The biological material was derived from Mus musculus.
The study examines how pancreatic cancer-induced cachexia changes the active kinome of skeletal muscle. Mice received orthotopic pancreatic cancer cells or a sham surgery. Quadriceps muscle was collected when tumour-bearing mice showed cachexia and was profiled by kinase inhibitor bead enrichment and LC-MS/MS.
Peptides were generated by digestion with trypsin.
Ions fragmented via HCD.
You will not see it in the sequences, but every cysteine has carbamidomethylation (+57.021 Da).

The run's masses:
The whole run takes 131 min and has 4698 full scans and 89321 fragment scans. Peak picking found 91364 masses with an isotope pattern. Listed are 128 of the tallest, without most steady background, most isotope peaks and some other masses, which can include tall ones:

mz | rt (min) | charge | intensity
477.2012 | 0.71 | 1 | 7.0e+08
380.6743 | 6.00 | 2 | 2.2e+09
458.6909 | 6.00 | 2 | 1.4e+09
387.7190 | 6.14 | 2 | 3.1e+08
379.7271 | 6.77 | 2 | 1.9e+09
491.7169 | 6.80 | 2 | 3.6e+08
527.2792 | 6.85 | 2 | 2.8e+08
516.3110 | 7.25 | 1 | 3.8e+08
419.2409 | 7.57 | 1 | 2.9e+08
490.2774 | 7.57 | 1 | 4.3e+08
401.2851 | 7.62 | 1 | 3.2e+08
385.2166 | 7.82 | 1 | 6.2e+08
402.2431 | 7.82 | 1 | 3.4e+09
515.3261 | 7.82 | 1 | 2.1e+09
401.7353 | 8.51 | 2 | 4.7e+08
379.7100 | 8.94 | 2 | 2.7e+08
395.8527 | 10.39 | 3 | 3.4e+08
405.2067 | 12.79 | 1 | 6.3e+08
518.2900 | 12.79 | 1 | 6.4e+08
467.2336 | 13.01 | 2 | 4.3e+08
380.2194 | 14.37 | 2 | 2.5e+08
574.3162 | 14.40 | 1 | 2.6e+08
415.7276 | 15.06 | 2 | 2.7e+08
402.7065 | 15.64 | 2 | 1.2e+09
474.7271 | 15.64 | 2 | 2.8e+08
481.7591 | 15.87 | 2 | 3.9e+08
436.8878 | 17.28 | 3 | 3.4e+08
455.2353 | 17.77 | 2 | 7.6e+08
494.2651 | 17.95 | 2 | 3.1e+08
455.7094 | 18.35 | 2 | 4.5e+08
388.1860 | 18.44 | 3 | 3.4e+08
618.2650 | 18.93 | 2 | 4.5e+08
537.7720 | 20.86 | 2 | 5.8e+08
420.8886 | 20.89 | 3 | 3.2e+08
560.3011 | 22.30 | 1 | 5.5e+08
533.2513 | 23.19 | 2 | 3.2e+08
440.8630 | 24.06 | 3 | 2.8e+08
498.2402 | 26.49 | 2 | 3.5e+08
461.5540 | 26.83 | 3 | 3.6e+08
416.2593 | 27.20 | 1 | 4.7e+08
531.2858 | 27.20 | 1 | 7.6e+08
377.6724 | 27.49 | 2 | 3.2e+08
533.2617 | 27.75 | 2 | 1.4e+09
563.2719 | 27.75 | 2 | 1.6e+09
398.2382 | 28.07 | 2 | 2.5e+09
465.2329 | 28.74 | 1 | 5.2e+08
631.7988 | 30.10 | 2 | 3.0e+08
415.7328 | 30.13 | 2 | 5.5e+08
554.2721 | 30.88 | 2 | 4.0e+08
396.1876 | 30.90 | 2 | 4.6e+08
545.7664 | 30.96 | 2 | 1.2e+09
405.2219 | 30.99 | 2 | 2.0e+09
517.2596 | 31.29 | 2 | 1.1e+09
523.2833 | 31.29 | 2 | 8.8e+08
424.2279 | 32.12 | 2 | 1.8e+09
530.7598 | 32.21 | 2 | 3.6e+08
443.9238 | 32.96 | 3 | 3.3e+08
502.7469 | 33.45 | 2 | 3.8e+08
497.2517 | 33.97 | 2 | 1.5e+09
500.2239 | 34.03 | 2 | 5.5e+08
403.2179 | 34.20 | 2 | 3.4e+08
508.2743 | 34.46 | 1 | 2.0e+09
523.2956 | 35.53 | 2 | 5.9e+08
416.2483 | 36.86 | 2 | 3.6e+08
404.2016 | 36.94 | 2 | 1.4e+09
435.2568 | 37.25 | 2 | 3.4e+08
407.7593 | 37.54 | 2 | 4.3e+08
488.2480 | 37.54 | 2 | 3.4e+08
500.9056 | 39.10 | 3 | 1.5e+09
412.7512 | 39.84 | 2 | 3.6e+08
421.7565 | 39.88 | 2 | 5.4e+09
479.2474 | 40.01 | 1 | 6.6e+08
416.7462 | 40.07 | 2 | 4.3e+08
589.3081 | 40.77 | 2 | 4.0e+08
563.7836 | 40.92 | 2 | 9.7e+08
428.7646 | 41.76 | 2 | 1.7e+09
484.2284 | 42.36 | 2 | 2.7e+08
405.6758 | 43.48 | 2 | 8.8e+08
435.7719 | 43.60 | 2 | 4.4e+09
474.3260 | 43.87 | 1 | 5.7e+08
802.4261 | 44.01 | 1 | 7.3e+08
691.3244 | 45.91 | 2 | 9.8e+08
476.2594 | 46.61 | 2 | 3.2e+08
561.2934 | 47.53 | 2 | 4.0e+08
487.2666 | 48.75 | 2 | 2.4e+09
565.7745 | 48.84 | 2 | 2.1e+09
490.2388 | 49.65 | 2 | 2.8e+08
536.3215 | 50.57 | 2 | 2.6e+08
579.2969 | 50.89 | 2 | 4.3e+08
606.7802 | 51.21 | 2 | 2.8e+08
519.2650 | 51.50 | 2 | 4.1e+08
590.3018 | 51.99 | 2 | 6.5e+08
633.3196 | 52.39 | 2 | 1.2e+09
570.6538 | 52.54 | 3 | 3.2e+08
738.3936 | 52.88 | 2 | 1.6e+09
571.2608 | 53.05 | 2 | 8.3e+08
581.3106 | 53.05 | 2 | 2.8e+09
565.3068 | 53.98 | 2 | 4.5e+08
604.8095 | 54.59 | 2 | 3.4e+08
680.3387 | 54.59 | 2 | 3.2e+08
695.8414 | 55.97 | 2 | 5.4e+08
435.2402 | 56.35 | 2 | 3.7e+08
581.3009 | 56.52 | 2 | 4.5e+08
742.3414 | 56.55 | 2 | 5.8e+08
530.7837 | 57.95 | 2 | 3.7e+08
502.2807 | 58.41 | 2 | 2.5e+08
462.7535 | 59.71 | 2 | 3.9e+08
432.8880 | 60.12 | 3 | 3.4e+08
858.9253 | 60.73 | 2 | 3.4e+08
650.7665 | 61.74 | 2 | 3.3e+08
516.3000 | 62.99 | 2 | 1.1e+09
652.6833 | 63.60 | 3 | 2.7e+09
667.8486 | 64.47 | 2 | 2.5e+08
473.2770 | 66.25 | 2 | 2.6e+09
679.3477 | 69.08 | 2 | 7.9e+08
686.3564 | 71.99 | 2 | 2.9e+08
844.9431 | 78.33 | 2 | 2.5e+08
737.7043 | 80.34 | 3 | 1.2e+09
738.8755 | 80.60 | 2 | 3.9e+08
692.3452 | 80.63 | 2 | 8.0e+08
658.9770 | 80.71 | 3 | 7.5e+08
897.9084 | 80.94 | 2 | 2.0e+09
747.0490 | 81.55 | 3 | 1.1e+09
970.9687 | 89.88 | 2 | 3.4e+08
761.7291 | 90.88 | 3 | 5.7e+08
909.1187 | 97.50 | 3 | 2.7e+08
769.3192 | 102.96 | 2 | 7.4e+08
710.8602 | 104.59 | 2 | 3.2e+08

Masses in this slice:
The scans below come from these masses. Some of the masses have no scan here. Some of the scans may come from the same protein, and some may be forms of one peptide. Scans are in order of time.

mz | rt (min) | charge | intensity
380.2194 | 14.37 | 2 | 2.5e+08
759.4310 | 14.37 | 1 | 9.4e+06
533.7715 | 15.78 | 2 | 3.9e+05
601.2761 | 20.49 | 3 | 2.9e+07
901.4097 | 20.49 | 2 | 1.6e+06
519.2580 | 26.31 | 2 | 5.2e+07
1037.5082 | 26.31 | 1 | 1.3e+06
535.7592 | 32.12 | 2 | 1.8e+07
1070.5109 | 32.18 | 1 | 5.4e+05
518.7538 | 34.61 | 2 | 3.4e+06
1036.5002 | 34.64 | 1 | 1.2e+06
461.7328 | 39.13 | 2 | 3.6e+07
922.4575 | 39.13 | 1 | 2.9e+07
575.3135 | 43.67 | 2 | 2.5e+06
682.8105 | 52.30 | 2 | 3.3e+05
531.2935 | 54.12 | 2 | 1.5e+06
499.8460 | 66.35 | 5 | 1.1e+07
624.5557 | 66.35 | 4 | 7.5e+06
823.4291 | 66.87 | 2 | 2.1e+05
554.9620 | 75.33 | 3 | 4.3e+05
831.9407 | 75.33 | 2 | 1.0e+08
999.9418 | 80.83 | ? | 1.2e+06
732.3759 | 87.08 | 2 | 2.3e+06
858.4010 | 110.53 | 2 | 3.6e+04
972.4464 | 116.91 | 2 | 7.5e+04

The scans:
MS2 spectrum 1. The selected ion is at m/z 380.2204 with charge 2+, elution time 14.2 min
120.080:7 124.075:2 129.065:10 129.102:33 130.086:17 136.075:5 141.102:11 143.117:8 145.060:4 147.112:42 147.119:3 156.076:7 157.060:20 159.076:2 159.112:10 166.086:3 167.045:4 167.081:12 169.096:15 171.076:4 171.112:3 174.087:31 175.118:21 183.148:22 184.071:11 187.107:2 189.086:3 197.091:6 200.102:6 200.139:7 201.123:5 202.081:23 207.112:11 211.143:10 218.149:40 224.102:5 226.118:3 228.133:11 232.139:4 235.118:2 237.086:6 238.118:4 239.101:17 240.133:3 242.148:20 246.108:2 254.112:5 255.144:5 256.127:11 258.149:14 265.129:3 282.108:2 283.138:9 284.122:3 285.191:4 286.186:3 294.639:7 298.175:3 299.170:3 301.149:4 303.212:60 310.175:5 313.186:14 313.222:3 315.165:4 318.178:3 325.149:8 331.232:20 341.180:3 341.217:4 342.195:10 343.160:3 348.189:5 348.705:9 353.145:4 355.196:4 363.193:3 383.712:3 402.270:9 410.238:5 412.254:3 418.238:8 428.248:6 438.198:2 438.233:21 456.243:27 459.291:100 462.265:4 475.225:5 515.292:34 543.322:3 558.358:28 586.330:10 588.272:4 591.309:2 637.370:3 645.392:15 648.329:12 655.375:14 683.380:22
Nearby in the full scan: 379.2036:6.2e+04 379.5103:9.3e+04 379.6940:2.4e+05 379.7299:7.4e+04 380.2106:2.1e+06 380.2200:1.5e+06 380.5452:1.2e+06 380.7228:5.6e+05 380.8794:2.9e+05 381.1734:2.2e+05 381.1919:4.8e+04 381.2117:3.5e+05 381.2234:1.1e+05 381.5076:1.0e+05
Sequences that fit:
* NSVGALAK (very high, 99%)
Fragment matches: 129.102 [y(1)-18] | 130.086 [y(1)-17] | 147.112 [y(1)] | 174.087 [a(2)] | 184.071 [b(2)-18] | 200.139 [y(2)-18] | 201.123 [y(2)-17] | 202.081 [b(2)] | 218.149 [y(2)] | 228.133 [int(VGA)] | 242.148 [int(GAL)] | 283.138 [b(3)-18] | 284.122 [b(3)-17] | 301.149 [b(3)] | 313.186 [int(GALA)] | 313.222 [y(3)-18] | 315.165 [int(SVGA)] | 331.232 [y(3)] | 341.217 [int(VGAL)] | 402.270 [y(4)] | 459.291 [y(5)] | 558.358 [y(6)] | 645.392 [y(7)]

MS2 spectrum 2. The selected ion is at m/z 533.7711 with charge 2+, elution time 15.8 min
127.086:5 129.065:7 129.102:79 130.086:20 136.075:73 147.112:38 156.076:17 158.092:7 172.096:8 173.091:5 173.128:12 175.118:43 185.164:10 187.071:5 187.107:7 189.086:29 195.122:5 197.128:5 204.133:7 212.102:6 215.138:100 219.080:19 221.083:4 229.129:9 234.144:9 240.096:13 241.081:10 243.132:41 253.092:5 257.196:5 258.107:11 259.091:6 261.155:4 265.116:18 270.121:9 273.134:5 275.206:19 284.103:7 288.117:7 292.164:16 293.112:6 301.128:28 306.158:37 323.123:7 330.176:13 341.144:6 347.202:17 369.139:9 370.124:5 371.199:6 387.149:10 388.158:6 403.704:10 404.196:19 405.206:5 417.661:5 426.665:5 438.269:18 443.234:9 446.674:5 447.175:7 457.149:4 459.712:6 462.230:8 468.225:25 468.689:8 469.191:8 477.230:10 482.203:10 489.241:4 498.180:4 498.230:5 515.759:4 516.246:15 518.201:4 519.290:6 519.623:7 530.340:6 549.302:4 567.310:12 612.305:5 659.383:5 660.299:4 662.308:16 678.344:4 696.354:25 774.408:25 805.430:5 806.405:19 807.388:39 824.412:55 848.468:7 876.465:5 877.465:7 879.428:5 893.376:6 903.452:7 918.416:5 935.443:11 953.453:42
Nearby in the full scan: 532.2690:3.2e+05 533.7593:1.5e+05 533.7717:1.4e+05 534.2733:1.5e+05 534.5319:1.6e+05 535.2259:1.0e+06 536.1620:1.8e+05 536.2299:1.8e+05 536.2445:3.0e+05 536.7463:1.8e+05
Sequences that fit:
* LEQEEYKK (very high, 99%)
Fragment matches: 129.102 [y(1)-18] | 130.086 [y(1)-17] | 136.075 [Imm-Y] | 147.112 [y(1)] | 215.138 [a(2)] | 240.096 [int(EQ-18)] | 241.081 [int(EE-18)] | 243.132 [b(2)] | 257.196 [y(2)-18] | 258.107 [int(EQ)] | 259.091 [int(EE)] | 265.116 [int(EY-28)] | 275.206 [y(2)] | 292.164 [int(YK)] | 293.112 [int(EY)] | 369.139 [int(EQE-18)] | 387.149 [int(EQE)] | 403.704 [y(6)-18^2+] | 404.196 [y(6)-17^2+] | 438.269 [y(3)] | 468.225 [y(7)-18^2+] | 477.230 [y(7)^2+] | 549.302 [y(4)-18] | 567.310 [y(4)] | 678.344 [y(5)-18] | 696.354 [y(5)] | 806.405 [y(6)-18] | 807.388 [y(6)-17] | 824.412 [y(6)] | 935.443 [y(7)-18] | 953.453 [y(7)]

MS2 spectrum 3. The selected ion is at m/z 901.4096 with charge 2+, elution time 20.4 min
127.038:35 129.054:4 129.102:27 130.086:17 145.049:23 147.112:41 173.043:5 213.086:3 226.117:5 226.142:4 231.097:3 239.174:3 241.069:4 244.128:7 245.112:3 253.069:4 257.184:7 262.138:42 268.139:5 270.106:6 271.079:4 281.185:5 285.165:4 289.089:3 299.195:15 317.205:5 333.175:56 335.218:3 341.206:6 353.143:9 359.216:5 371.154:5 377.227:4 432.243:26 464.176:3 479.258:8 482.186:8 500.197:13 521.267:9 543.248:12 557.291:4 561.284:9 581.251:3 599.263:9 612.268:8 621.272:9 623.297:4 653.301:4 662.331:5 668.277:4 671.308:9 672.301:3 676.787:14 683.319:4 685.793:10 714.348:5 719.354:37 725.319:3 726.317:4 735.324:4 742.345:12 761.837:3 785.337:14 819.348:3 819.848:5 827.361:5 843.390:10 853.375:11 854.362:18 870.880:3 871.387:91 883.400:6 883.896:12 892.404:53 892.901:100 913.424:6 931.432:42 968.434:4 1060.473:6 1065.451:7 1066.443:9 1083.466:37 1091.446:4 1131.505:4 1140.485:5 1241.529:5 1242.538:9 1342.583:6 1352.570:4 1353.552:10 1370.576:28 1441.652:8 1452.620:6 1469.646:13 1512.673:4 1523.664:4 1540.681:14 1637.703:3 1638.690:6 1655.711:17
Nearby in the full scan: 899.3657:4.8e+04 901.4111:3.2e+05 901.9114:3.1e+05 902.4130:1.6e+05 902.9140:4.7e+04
Sequences that fit:
* QREEQAEPDGTEVADK (very high, 99%)
Fragment matches: 129.102 [y(1)-18] | 130.086 [y(1)-17] | 147.112 [y(1)] | 213.086 [int(PD)] | 231.097 [int(TE)] | 244.128 [y(2)-18] | 245.112 [y(2)-17] | 262.138 [y(2)] | 268.139 [b(2)-17] | 270.106 [int(PDG)] | 285.165 [b(2)] | 333.175 [y(3)] | 371.154 [int(PDGT)] | 432.243 [y(4)] | 500.197 [int(PDGTE)] | 543.248 [b(4)] | 561.284 [y(5)] | 599.263 [int(PDGTEV)] | 612.268 [b(11)-18^2+] | 621.272 [b(11)^2+] | 653.301 [b(5)-18] | 662.331 [y(6)] | 671.308 [b(5)] | 676.787 [b(12)-18^2+] | 685.793 [b(12)^2+] | 714.348 [a(6)] | 719.354 [y(7)] | 725.319 [b(6)-17] | 726.317 [b(13)-18^2+] | 735.324 [b(13)^2+] | 742.345 [b(6)] | 761.837 [b(14)-18^2+] | 819.348 [b(15)-18^2+] | 819.848 [b(15)-17^2+] | 843.390 [a(7)] | 853.375 [b(7)-18] | 854.362 [b(7)-17] | 871.387 [b(7)] | 892.404 [p-18^2+] | 892.901 [p-17^2+] | 913.424 [y(9)-18] | 931.432 [y(9)] | 968.434 [b(8)] | 1060.473 [y(10)] | 1065.451 [b(9)-18] | 1066.443 [b(9)-17] | 1083.466 [b(9)] | 1131.505 [y(11)] | 1140.485 [b(10)] | 1241.529 [b(11)] | 1242.538 [y(12)-17] | 1342.583 [a(12)] | 1352.570 [b(12)-18] | 1353.552 [b(12)-17] | 1370.576 [b(12)] | 1441.652 [a(13)] | 1452.620 [b(13)-17] | 1469.646 [b(13)] | 1523.664 [b(14)-17] | 1540.681 [b(14)] | 1637.703 [b(15)-18] | 1638.690 [b(15)-17] | 1655.711 [b(15)]

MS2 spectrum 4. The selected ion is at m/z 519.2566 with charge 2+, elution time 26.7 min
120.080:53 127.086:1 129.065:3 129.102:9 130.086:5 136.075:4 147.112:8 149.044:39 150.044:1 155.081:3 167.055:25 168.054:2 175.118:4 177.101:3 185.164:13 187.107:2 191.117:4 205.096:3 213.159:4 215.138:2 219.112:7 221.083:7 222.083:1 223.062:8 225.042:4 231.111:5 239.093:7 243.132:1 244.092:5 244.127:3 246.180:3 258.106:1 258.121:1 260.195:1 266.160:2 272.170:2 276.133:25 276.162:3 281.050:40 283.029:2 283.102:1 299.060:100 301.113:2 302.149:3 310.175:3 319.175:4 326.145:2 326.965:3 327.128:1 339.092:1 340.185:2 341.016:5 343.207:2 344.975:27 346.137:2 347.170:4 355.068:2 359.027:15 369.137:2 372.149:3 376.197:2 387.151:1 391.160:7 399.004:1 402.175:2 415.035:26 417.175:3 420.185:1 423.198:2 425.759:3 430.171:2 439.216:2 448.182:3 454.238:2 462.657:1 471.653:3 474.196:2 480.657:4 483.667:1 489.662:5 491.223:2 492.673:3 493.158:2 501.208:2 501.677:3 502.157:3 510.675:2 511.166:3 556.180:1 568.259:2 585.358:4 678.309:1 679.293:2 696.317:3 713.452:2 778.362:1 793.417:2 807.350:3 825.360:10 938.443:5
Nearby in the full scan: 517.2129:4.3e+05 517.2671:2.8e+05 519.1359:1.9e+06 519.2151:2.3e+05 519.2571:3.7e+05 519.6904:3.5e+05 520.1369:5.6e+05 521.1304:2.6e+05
Sequences that fit:
* VLEQEEYK (high, 90%)
Fragment matches: 129.102 [y(1)-18] | 130.086 [y(1)-17] | 136.075 [Imm-Y] | 147.112 [y(1)] | 185.164 [a(2)] | 213.159 [b(2)] | 310.175 [y(2)] | 439.216 [y(3)] | 568.259 [y(4)] | 678.309 [y(5)-18] | 679.293 [y(5)-17] | 696.317 [y(5)] | 807.350 [y(6)-18] | 825.360 [y(6)] | 938.443 [y(7)]

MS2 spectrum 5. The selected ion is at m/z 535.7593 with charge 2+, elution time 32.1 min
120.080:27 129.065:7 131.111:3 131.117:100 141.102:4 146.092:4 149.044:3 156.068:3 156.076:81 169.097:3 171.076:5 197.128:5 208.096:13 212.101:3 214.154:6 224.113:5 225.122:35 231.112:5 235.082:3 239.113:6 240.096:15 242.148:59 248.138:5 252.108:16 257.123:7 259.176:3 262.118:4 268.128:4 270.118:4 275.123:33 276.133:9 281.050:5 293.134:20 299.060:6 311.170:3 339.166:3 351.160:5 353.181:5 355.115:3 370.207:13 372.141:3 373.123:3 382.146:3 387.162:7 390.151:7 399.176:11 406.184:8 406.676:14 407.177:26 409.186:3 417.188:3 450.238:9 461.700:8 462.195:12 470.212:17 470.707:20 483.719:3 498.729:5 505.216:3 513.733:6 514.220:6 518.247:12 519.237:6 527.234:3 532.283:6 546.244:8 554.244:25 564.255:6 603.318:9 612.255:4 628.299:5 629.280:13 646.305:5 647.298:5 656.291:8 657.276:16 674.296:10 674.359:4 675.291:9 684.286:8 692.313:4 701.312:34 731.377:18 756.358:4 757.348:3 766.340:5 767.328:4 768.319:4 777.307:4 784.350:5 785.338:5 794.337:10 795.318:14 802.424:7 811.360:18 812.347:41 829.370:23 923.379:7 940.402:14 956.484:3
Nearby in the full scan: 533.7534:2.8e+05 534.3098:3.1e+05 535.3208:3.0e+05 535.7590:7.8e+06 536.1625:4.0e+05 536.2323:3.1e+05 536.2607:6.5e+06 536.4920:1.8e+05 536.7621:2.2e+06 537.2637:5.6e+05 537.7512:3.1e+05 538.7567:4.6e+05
Sequences that fit:
* LQQFFNHH (very high, 99%)
Fragment matches: 120.080 [Imm-F] | 156.076 [y(1)] | 214.154 [a(2)] | 224.113 [int(NH-28)] | 225.122 [b(2)-17] | 242.148 [b(2)] | 248.138 [int(QF-28)] | 252.108 [int(NH)] | 257.123 [int(QQ)] | 262.118 [int(FN)] | 275.123 [y(2)-18] | 276.133 [int(QF)] | 293.134 [y(2)] | 351.160 [y(5)^2+] | 353.181 [b(3)-17] | 370.207 [b(3)] | 390.151 [y(3)-17] | 399.176 [int(FNH)] | 406.676 [y(6)-17^2+] | 407.177 [y(3)] | 409.186 [int(FFN)] | 470.707 [y(7)-17^2+] | 546.244 [int(FFNH)] | 554.244 [y(4)] | 684.286 [y(5)-17] | 701.312 [y(5)] | 812.347 [y(6)-17] | 829.370 [y(6)] | 940.402 [y(7)-17]

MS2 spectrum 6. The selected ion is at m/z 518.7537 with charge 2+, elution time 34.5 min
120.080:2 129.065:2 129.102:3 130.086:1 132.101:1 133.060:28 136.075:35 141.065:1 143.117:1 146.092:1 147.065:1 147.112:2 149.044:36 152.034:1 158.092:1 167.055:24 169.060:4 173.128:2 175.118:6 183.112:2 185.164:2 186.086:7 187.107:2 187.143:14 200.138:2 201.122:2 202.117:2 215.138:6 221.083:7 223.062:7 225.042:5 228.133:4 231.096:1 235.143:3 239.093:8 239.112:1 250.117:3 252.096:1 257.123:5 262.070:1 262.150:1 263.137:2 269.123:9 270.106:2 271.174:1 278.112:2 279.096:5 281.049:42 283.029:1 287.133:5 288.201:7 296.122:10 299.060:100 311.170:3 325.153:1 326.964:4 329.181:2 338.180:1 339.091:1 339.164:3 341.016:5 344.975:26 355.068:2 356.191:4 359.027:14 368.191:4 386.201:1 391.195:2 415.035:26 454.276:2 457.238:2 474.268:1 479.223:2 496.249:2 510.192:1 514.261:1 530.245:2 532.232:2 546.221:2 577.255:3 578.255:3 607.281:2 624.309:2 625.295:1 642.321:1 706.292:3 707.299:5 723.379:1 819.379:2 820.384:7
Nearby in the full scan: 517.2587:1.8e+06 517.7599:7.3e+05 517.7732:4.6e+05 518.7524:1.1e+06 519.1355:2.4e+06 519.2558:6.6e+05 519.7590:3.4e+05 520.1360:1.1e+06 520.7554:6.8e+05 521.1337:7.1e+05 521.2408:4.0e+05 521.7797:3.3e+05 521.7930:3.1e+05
Sequences that fit:
* GQTVQQVYN (very high, 99%)
Fragment matches: 133.060 [y(1)] | 136.075 [Imm-Y] | 158.092 [a(2)] | 169.060 [b(2)-17] | 186.086 [b(2)] | 269.123 [b(3)-18] | 270.106 [b(3)-17] | 278.112 [y(2)-18] | 279.096 [y(2)-17] | 287.133 [b(3)] | 296.122 [y(2)] | 311.170 [int(QTV-18)] | 329.181 [int(QTV)] | 356.191 [int(VQQ)] | 368.191 [b(4)-18] | 386.201 [b(4)] | 391.195 [int(QVY)] | 457.238 [int(QTVQ)] | 496.249 [b(5)-18] | 514.261 [b(5)] | 624.309 [b(6)-18] | 625.295 [b(6)-17] | 642.321 [b(6)] | 723.379 [b(7)-18]

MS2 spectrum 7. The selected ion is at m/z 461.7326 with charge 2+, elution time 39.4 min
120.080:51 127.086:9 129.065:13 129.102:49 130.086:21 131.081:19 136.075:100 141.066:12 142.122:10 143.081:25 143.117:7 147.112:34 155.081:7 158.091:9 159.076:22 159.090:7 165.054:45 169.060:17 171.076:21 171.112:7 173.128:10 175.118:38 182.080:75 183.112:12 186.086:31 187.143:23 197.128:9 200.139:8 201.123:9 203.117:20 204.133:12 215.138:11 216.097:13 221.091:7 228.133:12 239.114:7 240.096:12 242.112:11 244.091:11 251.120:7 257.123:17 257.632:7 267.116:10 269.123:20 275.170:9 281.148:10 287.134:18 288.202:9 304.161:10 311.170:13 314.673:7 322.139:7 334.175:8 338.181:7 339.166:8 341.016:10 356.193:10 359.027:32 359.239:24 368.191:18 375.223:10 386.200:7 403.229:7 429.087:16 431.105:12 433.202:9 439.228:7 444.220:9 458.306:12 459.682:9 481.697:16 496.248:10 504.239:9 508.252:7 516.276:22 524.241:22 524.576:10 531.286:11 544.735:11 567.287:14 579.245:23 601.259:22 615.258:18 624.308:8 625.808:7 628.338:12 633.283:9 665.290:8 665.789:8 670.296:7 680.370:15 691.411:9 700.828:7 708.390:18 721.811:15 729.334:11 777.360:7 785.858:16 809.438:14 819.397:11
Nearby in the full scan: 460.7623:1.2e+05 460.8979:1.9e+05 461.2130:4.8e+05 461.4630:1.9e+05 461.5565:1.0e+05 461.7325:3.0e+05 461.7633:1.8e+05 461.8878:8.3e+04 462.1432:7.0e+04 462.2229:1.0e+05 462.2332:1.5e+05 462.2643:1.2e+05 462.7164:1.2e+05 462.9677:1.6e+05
Compared with scan 6, the neutral mass is about 114.04 Da lighter. The peaks in common include scan 6's b(2), b(3) and b(4). Moved by the same mass: that scan's y(2) to 182.080 (y(1) here).
Sequences that fit:
* GQTVQQVY (very high, 98%)
Fragment matches: 136.075 [Imm-Y] | 158.091 [a(2)] | 169.060 [b(2)-17] | 182.080 [y(1)] | 186.086 [b(2)] | 269.123 [b(3)-18] | 281.148 [y(2)] | 287.134 [b(3)] | 356.193 [int(VQQ)] | 368.191 [b(4)-18] | 386.200 [b(4)] | 496.248 [b(5)-18] | 624.308 [b(6)-18]

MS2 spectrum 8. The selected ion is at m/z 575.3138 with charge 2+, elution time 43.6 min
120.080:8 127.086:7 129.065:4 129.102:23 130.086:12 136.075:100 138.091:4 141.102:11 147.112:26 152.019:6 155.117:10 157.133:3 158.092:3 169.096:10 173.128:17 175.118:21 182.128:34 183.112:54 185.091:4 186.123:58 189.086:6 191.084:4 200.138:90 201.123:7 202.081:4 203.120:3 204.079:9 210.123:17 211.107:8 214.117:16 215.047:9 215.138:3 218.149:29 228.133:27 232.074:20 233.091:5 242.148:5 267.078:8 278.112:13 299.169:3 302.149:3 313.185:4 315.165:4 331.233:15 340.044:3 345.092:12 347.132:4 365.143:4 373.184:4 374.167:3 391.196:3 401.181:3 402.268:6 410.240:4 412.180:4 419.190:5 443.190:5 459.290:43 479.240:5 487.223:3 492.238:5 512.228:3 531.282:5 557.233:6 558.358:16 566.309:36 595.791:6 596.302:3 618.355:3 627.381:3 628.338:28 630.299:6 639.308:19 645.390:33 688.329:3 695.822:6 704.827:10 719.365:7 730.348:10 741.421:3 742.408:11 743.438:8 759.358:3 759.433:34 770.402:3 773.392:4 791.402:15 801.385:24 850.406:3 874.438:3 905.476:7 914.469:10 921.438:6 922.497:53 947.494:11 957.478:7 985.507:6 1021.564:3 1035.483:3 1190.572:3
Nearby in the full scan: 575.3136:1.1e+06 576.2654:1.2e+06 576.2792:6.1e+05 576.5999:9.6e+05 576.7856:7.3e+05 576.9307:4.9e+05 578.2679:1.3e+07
Compared with scan 1, the neutral mass is about 390.19 Da heavier. Recurring here: that scan's y(1), y(2), y(3), y(4), y(5), y(6) and y(7).
Sequences that fit:
* QVYNSVGALAK (very high, 99%)
Fragment matches: 129.065 [int(GA)] | 129.102 [y(1)-18] | 130.086 [y(1)-17] | 136.075 [Imm-Y] | 147.112 [y(1)] | 200.138 [a(2)] | 201.123 [y(2)-17] | 202.081 [int(NS)] | 210.123 [b(2)-18] | 211.107 [b(2)-17] | 218.149 [y(2)] | 228.133 [b(2)] | 242.148 [int(GAL)] | 278.112 [int(YN)] | 313.185 [int(GALA)] | 315.165 [int(SVGA)] | 331.233 [y(3)] | 347.132 [int(YNS-18)] | 365.143 [int(YNS)] | 373.184 [b(3)-18] | 374.167 [b(3)-17] | 391.196 [b(3)] | 402.268 [y(4)] | 459.290 [y(5)] | 487.223 [b(4)-18] | 558.358 [y(6)] | 566.309 [p-18^2+] | 627.381 [y(7)-18] | 645.390 [y(7)] | 730.348 [b(7)-18] | 741.421 [y(8)-18] | 742.408 [y(8)-17] | 759.433 [y(8)] | 801.385 [b(8)-18] | 905.476 [y(9)-17] | 914.469 [b(9)-18] | 922.497 [y(9)] | 985.507 [b(10)-18] | 1021.564 [y(10)]

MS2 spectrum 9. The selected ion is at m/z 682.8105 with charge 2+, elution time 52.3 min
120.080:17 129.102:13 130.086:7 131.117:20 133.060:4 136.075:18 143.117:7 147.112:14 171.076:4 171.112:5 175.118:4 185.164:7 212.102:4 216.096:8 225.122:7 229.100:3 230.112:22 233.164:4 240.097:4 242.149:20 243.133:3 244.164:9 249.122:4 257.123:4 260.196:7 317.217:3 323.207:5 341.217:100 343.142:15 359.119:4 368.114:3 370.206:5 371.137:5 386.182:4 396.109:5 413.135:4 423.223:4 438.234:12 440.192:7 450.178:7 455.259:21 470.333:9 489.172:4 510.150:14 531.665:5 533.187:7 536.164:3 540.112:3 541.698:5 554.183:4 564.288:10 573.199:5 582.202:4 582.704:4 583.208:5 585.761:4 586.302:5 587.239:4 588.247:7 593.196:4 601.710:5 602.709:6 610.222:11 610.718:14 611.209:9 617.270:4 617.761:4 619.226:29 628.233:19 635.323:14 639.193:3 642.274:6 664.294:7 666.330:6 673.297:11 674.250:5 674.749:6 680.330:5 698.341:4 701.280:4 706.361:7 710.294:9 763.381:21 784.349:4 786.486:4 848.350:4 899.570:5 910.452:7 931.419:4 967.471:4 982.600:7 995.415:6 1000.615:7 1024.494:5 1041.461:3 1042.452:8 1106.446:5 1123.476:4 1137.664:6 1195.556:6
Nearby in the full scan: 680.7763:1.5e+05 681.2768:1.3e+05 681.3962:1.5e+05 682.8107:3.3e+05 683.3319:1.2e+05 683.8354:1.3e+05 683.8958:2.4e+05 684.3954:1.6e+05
Against scan 5, the neutral mass is about 294.10 Da heavier. The peaks in common include scan 5's b(2) and b(3). Shifted by that mass: that scan's y(1) to 450.178 (y(3) here), y(2) to 587.239 (y(4) here), y(3) to 701.280 (y(5) here), y(4) to 848.350 (y(6) here), y(5) to 995.415 (y(7) here).
Sequences that fit:
* LQQFFNHHM(+15.99)F (high, 90%)
Fragment matches: 120.080 [Imm-F] | 225.122 [b(2)-17] | 242.149 [b(2)] | 249.122 [y(2)-64] | 370.206 [b(3)] | 386.182 [y(3)-64] | 450.178 [y(3)] | 587.239 [y(4)] | 617.761 [y(9)-17^2+] | 701.280 [y(5)] | 784.349 [y(6)-64] | 848.350 [y(6)] | 931.419 [y(7)-64] | 995.415 [y(7)] | 1106.446 [y(8)-17] | 1123.476 [y(8)]

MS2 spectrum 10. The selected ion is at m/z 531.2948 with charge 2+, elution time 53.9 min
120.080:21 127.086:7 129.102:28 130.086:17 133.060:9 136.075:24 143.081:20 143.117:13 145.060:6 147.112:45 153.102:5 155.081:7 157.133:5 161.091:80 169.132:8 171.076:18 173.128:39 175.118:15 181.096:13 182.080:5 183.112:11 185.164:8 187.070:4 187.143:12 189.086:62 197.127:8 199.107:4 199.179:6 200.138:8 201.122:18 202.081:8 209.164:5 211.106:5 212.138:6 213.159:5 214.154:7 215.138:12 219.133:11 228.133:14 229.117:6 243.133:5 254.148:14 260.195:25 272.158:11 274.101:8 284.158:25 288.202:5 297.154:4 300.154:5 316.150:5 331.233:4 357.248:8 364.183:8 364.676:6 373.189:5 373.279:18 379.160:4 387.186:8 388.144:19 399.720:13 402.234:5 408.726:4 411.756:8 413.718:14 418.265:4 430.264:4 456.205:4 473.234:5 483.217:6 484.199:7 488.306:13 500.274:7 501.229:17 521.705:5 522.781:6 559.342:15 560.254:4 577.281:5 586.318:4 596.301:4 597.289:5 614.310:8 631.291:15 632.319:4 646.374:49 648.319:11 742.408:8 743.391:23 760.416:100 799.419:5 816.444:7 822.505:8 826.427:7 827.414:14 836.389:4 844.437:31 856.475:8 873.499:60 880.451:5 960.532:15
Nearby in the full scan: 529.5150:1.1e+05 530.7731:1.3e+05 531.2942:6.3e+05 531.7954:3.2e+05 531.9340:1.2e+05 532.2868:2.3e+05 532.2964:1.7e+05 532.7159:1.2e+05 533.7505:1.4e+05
Sequences that fit:
* TSLNSADLLK (very high, 99%)
Fragment matches: 129.102 [y(1)-18] | 130.086 [y(1)-17] | 147.112 [y(1)] | 161.091 [a(2)] | 171.076 [b(2)-18] | 173.128 [int(SL-28)] | 183.112 [int(SL-18)] | 187.070 [int(AD)] | 189.086 [b(2)] | 200.138 [int(LN-28)] | 201.122 [int(SL)] | 202.081 [int(NS)] | 228.133 [int(LN)] | 229.117 [int(DL)] | 260.195 [y(2)] | 274.101 [int(SAD)] | 284.158 [b(3)-18] | 300.154 [int(ADL)] | 373.279 [y(3)] | 387.186 [int(SADL)] | 388.144 [int(NSAD)] | 488.306 [y(4)] | 522.781 [p-17^2+] | 559.342 [y(5)] | 646.374 [y(6)] | 742.408 [y(7)-18] | 743.391 [y(7)-17] | 760.416 [y(7)] | 856.475 [y(8)-17] | 873.499 [y(8)] | 960.532 [y(9)]

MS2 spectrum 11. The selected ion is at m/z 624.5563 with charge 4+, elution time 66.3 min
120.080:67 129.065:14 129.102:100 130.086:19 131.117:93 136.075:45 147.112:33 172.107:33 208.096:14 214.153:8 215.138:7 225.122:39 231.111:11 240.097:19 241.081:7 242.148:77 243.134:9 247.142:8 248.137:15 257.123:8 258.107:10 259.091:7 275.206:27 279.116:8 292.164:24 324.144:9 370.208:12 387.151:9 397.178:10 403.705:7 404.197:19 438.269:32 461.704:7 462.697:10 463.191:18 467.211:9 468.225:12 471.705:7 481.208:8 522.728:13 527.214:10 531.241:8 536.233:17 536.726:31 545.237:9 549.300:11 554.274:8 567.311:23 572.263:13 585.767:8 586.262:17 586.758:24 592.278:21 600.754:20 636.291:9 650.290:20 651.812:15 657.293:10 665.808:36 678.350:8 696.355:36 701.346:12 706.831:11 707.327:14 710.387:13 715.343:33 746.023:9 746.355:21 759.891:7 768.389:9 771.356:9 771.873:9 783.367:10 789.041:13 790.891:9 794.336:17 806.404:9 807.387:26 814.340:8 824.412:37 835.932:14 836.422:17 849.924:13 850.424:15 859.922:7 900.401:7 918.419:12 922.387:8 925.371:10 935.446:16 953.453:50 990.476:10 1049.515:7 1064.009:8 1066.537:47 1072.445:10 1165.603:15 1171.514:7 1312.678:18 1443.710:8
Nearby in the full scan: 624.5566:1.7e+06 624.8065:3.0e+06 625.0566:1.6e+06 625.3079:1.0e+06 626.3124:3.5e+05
Compared with scan 2, this peptide measures about 1428.67 Da heavier. Shared peaks include that scan's y(1), y(2), y(3), y(4), y(5), y(6) and y(7).
Sequences that fit:
* LQQFFNHHMFVLEQEEYKK (very high, 99%)
Fragment matches: 120.080 [Imm-F] | 129.102 [y(1)-18] | 130.086 [y(1)-17] | 136.075 [Imm-Y] | 147.112 [y(1)] | 214.153 [a(2)] | 215.138 [int(LE-28)] | 225.122 [b(2)-17] | 240.097 [int(EQ-18)] | 241.081 [int(EE-18)] | 242.148 [b(2)] | 243.134 [int(LE)] | 247.142 [int(FV)] | 257.123 [int(QQ)] | 258.107 [int(EQ)] | 259.091 [int(EE)] | 275.206 [y(2)] | 279.116 [int(MF)] | 292.164 [int(YK)] | 370.208 [b(3)] | 387.151 [int(EQE)] | 403.705 [y(6)-18^2+] | 404.197 [y(6)-17^2+] | 438.269 [y(3)] | 468.225 [y(7)-18^2+] | 536.233 [int(FNHH)] | 549.300 [y(4)-18] | 567.311 [y(4)] | 592.278 [b(9)^2+] | 657.293 [b(10)-17^2+] | 665.808 [b(10)^2+] | 678.350 [y(5)-18] | 696.355 [y(5)] | 706.831 [b(11)-17^2+] | 707.327 [b(11)-17^2+ M+1] | 715.343 [b(11)^2+] | 790.891 [y(12)^2+] | 806.404 [y(6)-18] | 807.387 [y(6)-17] | 824.412 [y(6)] | 935.446 [y(7)-18] | 953.453 [y(7)] | 1049.515 [y(8)-17] | 1066.537 [y(8)] | 1165.603 [y(9)] | 1312.678 [y(10)] | 1443.710 [y(11)]

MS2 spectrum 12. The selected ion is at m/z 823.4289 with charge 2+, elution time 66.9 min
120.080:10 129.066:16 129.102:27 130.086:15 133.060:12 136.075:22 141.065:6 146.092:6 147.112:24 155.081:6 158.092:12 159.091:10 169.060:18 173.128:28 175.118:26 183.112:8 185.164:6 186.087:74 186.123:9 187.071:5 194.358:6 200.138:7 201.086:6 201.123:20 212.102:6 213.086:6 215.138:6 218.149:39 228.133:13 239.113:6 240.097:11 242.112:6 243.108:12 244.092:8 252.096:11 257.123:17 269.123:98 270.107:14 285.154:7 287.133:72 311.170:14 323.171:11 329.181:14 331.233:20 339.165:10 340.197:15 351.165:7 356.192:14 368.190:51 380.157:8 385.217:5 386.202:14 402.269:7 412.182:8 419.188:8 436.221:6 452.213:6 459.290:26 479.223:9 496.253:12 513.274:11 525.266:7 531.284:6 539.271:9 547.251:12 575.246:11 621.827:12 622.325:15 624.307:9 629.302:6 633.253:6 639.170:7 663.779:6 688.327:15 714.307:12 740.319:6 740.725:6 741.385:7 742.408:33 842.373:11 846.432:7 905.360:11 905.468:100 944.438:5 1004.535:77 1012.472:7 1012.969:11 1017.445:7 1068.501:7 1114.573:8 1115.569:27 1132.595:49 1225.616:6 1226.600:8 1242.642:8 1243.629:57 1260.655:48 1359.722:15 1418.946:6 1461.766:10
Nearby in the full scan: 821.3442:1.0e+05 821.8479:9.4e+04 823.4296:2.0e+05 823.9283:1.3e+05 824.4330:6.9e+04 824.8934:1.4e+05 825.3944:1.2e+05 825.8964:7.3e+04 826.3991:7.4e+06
Against scan 8, the neutral mass is about 496.23 Da heavier. The peaks in common include that scan's y(1), y(2), y(3), y(4) and y(5).
Sequences that fit:
* GQTVQQVYN(-17.03)SVGALAK (moderate, 70%)
Fragment matches: 129.066 [int(GA)] | 129.102 [y(1)-18] | 130.086 [y(1)-17] | 136.075 [Imm-Y] | 147.112 [y(1)] | 158.092 [a(2)] | 169.060 [b(2)-17] | 186.087 [b(2)] | 200.138 [y(2)-18] | 201.123 [y(2)-17] | 218.149 [y(2)] | 228.133 [int(VQ)] | 257.123 [int(QQ)] | 269.123 [b(3)-18] | 270.107 [b(3)-17] | 287.133 [b(3)] | 311.170 [int(QTV-18)] | 329.181 [int(QTV)] | 331.233 [y(3)] | 356.192 [int(VQQ)] | 368.190 [b(4)-18] | 386.202 [b(4)] | 402.269 [y(4)] | 459.290 [y(5)] | 496.253 [b(5)-18] | 621.827 [y(12)-18^2+] | 622.325 [y(12)-18^2+ M+1] | 624.307 [b(6)-18] | 741.385 [b(7)] | 742.408 [y(8)] | 905.468 [y(9)] | 1004.535 [y(10)] | 1115.569 [y(11)-17] | 1132.595 [y(11)] | 1242.642 [y(12)-18] | 1243.629 [y(12)-17] | 1260.655 [y(12)] | 1359.722 [y(13)]

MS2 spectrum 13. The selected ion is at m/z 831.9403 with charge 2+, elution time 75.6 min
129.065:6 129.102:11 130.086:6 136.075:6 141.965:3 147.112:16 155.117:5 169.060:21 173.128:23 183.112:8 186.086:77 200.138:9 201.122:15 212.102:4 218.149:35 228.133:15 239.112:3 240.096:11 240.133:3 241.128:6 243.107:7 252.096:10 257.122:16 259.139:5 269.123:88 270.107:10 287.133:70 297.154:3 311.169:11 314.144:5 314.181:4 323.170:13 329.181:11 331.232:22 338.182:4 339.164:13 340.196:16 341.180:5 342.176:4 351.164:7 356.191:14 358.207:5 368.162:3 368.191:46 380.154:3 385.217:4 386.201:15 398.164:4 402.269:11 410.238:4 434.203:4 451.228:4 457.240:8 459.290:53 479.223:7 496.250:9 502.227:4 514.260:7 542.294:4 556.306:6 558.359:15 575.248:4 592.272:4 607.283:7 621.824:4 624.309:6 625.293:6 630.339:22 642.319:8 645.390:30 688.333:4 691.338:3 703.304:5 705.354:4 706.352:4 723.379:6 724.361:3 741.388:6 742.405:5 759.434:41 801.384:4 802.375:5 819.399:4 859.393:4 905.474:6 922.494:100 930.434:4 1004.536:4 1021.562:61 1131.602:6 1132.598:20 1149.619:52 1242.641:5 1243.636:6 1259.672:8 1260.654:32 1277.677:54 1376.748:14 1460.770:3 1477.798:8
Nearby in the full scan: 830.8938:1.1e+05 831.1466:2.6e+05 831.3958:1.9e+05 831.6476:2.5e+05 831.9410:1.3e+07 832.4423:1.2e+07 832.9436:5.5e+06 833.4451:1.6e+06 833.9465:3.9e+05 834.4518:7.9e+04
Against scan 8, the neutral mass is about 513.25 Da heavier. The peaks in common include that scan's y(3), y(4), y(5), y(6), y(7), y(8), y(9) and y(10). Moved by the same mass: scan 8's b(2) to 741.388 (b(7) here).
Sequences that fit:
* GQTVQQVYNSVGALAK (very high, 99%)
Fragment matches: 129.065 [int(GA)] | 129.102 [y(1)-18] | 130.086 [y(1)-17] | 136.075 [Imm-Y] | 147.112 [y(1)] | 169.060 [b(2)-17] | 186.086 [b(2)] | 200.138 [y(2)-18] | 201.122 [y(2)-17] | 218.149 [y(2)] | 228.133 [int(VQ)] | 257.122 [int(QQ)] | 259.139 [a(3)] | 269.123 [b(3)-18] | 270.107 [b(3)-17] | 287.133 [b(3)] | 311.169 [int(QTV-18)] | 329.181 [int(QTV)] | 331.232 [y(3)] | 356.191 [int(VQQ)] | 358.207 [a(4)] | 368.191 [b(4)-18] | 386.201 [b(4)] | 402.269 [y(4)] | 457.240 [int(QTVQ)] | 459.290 [y(5)] | 496.250 [b(5)-18] | 514.260 [b(5)] | 558.359 [y(6)] | 624.309 [b(6)-18] | 625.293 [b(6)-17] | 630.339 [y(12)-18^2+] | 642.319 [b(6)] | 645.390 [y(7)] | 723.379 [b(7)-18] | 724.361 [b(7)-17] | 741.388 [b(7)] | 742.405 [y(8)-17] | 759.434 [y(8)] | 905.474 [y(9)-17] | 922.494 [y(9)] | 1004.536 [y(10)-17] | 1021.562 [y(10)] | 1131.602 [y(11)-18] | 1132.598 [y(11)-17] | 1149.619 [y(11)] | 1259.672 [y(12)-18] | 1260.654 [y(12)-17] | 1277.677 [y(12)] | 1376.748 [y(13)] | 1460.770 [y(14)-17] | 1477.798 [y(14)]

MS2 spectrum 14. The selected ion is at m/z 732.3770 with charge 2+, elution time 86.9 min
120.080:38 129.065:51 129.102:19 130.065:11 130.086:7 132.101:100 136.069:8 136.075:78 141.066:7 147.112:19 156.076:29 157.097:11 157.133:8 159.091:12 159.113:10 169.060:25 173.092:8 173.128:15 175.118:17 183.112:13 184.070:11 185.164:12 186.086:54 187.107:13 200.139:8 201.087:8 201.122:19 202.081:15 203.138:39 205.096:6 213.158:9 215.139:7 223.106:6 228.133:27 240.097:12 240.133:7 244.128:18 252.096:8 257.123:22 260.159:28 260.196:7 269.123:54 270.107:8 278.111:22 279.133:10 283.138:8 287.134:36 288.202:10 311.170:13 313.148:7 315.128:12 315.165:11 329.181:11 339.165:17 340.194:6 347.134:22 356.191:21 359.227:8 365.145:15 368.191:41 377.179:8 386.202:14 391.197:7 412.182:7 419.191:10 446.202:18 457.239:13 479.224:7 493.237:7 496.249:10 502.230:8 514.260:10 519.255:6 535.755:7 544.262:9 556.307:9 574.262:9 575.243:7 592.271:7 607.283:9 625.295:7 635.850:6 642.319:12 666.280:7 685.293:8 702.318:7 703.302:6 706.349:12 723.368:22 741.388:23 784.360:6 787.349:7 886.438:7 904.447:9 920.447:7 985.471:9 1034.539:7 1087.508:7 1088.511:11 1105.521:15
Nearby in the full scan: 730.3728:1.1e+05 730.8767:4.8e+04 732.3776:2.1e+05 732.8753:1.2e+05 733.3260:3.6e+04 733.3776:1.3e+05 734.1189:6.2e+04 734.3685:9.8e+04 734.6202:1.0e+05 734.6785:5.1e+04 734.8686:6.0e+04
Compared with scan 13, this peptide measures about 199.13 Da lighter. Recurring here: that scan's b(2), b(3), b(4), b(5), b(6) and b(7). Moved by the same mass: that scan's y(3) to 132.101 (y(1) here), y(4) to 203.138 (y(2) here), y(5) to 260.159 (y(3) here), y(6) to 359.227 (y(4) here), y(9) to 723.368 (y(7) here).
Sequences that fit:
* GQTVQQVYNSVGAL (very high, 99%)
Fragment matches: 129.065 [int(GA)] | 129.102 [int(VG-28)] | 132.101 [y(1)] | 136.075 [Imm-Y] | 157.097 [int(VG)] | 159.113 [int(SV-28)] | 169.060 [b(2)-17] | 173.128 [int(TV-28)] | 183.112 [int(TV-18)] | 184.070 [int(NS-18)] | 186.086 [b(2)] | 187.107 [int(SV)] | 200.139 [int(VQ-28)] | 201.122 [int(TV)] | 202.081 [int(NS)] | 203.138 [y(2)] | 228.133 [int(VQ)] | 244.128 [int(SVG)] | 257.123 [int(QQ)] | 260.159 [y(3)] | 269.123 [b(3)-18] | 270.107 [b(3)-17] | 278.111 [int(YN)] | 287.134 [b(3)] | 311.170 [int(QTV-18)] | 315.165 [int(SVGA)] | 329.181 [int(QTV)] | 347.134 [int(YNS-18)] | 356.191 [int(VQQ)] | 359.227 [y(4)] | 365.145 [int(YNS)] | 368.191 [b(4)-18] | 377.179 [int(VYN)] | 386.202 [b(4)] | 391.197 [int(QVY)] | 457.239 [int(QTVQ)] | 496.249 [b(5)-18] | 514.260 [b(5)] | 519.255 [int(QQVY)] | 625.295 [b(6)-17] | 642.319 [b(6)] | 723.368 [y(7)] | 741.388 [b(7)] | 886.438 [b(8)-18] | 904.447 [b(8)] | 1087.508 [b(10)-18] | 1105.521 [b(10)]

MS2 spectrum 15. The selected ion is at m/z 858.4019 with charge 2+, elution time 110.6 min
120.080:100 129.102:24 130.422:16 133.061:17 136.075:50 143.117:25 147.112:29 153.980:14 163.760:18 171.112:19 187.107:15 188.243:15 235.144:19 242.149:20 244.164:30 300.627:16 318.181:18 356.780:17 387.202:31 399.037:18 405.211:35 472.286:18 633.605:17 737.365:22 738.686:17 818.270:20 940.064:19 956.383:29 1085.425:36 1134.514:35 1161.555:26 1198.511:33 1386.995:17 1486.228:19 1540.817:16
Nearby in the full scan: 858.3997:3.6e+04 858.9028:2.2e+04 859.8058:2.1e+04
Sequences that fit:
* GIFSILEEECM(+15.99)FPK (high, 95%)
Fragment matches: 120.080 [Imm-F] | 129.102 [y(1)-18] | 143.117 [a(2)] | 147.112 [y(1)] | 171.112 [b(2)] | 244.164 [y(2)] | 318.181 [b(3)] | 387.202 [b(4)-18] | 405.211 [b(4)] | 956.383 [y(7)] | 1085.425 [y(8)] | 1134.514 [y(9)-64] | 1198.511 [y(9)]

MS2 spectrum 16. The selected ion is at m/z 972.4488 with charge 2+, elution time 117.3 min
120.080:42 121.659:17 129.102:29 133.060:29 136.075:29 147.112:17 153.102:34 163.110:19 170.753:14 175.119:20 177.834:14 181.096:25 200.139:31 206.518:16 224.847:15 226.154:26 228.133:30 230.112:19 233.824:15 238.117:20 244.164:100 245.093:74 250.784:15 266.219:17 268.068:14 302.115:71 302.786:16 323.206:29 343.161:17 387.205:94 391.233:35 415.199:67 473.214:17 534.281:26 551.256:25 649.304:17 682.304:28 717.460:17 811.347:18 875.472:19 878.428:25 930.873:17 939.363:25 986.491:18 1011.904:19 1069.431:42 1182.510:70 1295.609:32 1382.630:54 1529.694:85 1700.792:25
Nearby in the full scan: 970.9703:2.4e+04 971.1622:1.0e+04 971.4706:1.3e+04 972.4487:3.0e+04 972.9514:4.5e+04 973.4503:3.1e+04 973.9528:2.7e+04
Sequences that fit:
* P(+15.99)MGIFSILEEECMFPK (low, 50%)
* PM(+15.99)GIFSILEEECMFPK (low, 45%)
The site of the modification is ambiguous.
Fragment matches for the leading candidate: 120.080 [Imm-F] | 129.102 [y(1)-18] | 147.112 [y(1)] | 226.154 [y(2)-18] | 244.164 [y(2)] | 245.093 [b(2)] | 302.115 [b(3)] | 387.205 [a(4)] | 391.233 [y(3)] | 415.199 [b(4)] | 649.304 [b(6)] | 682.304 [y(5)] | 811.347 [y(6)] | 875.472 [b(8)] | 986.491 [b(9)-18] | 1069.431 [y(8)] | 1182.510 [y(9)] | 1295.609 [y(10)] | 1382.630 [y(11)] | 1529.694 [y(12)]

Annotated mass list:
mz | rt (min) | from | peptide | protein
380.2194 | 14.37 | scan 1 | NSVGALAK | Myh4 (or a close relative)
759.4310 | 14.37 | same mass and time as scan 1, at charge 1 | NSVGALAK | Myh4 (or a close relative)
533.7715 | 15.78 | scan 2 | LEQEEYKK | Myh4 (or a close relative)
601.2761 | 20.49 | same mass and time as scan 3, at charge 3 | QREEQAEPDGTEVADK | Myh4 (or a close relative)
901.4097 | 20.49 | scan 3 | QREEQAEPDGTEVADK | Myh4 (or a close relative)
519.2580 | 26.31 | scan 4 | VLEQEEYK | Myh4 (or a close relative)
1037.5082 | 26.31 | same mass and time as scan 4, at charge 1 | VLEQEEYK | Myh4 (or a close relative)
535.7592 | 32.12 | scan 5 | LQQFFNHH | Myh4 (or a close relative)
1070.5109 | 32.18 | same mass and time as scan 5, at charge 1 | LQQFFNHH | Myh4 (or a close relative)
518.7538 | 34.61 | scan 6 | GQTVQQVYN | Myh4 (or a close relative)
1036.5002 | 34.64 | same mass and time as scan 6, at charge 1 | GQTVQQVYN | Myh4 (or a close relative)
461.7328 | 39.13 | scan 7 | GQTVQQVY | Myh4 (or a close relative)
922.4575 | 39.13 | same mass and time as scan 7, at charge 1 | GQTVQQVY | Myh4 (or a close relative)
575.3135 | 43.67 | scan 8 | QVYNSVGALAK | Myh4 (or a close relative)
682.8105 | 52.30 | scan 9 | LQQFFNHHM(+15.99)F | Myh4 (or a close relative)
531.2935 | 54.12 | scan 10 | TSLNSADLLK | Myh4
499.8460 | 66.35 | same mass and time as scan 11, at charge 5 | LQQFFNHHMFVLEQEEYKK | Myh4 (or a close relative)
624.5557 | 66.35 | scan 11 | LQQFFNHHMFVLEQEEYKK | Myh4 (or a close relative)
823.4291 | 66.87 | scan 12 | GQTVQQVYN(-17.03)SVGALAK (uncertain) | Myh4 (or a close relative), if the peptide is right
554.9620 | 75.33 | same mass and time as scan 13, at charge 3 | GQTVQQVYNSVGALAK | Myh4 (or a close relative)
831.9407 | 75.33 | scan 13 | GQTVQQVYNSVGALAK | Myh4 (or a close relative)
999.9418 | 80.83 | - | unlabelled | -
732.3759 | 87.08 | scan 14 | GQTVQQVYNSVGAL | Myh4 (or a close relative)
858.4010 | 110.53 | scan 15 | GIFSILEEECM(+15.99)FPK | Myh4 (or a close relative)
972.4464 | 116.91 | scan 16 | P(+15.99)MGIFSILEEECMFPK (site uncertain) | Myh4 (or a close relative)

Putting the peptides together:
- Scans 1, 2, 3, 4, 5, 6, 7, 8, 9, 10, 11, 13, 14, 15 and 16: 15 peptides of Myosin-4 (Myh4, Q5SX39). These scans cover residues 371-386, 391-400, 417-432, 488-506 and 530-545 of its 1939 residues. 14 of the peptides could also come from a close relative. Scan 12 may belong here too.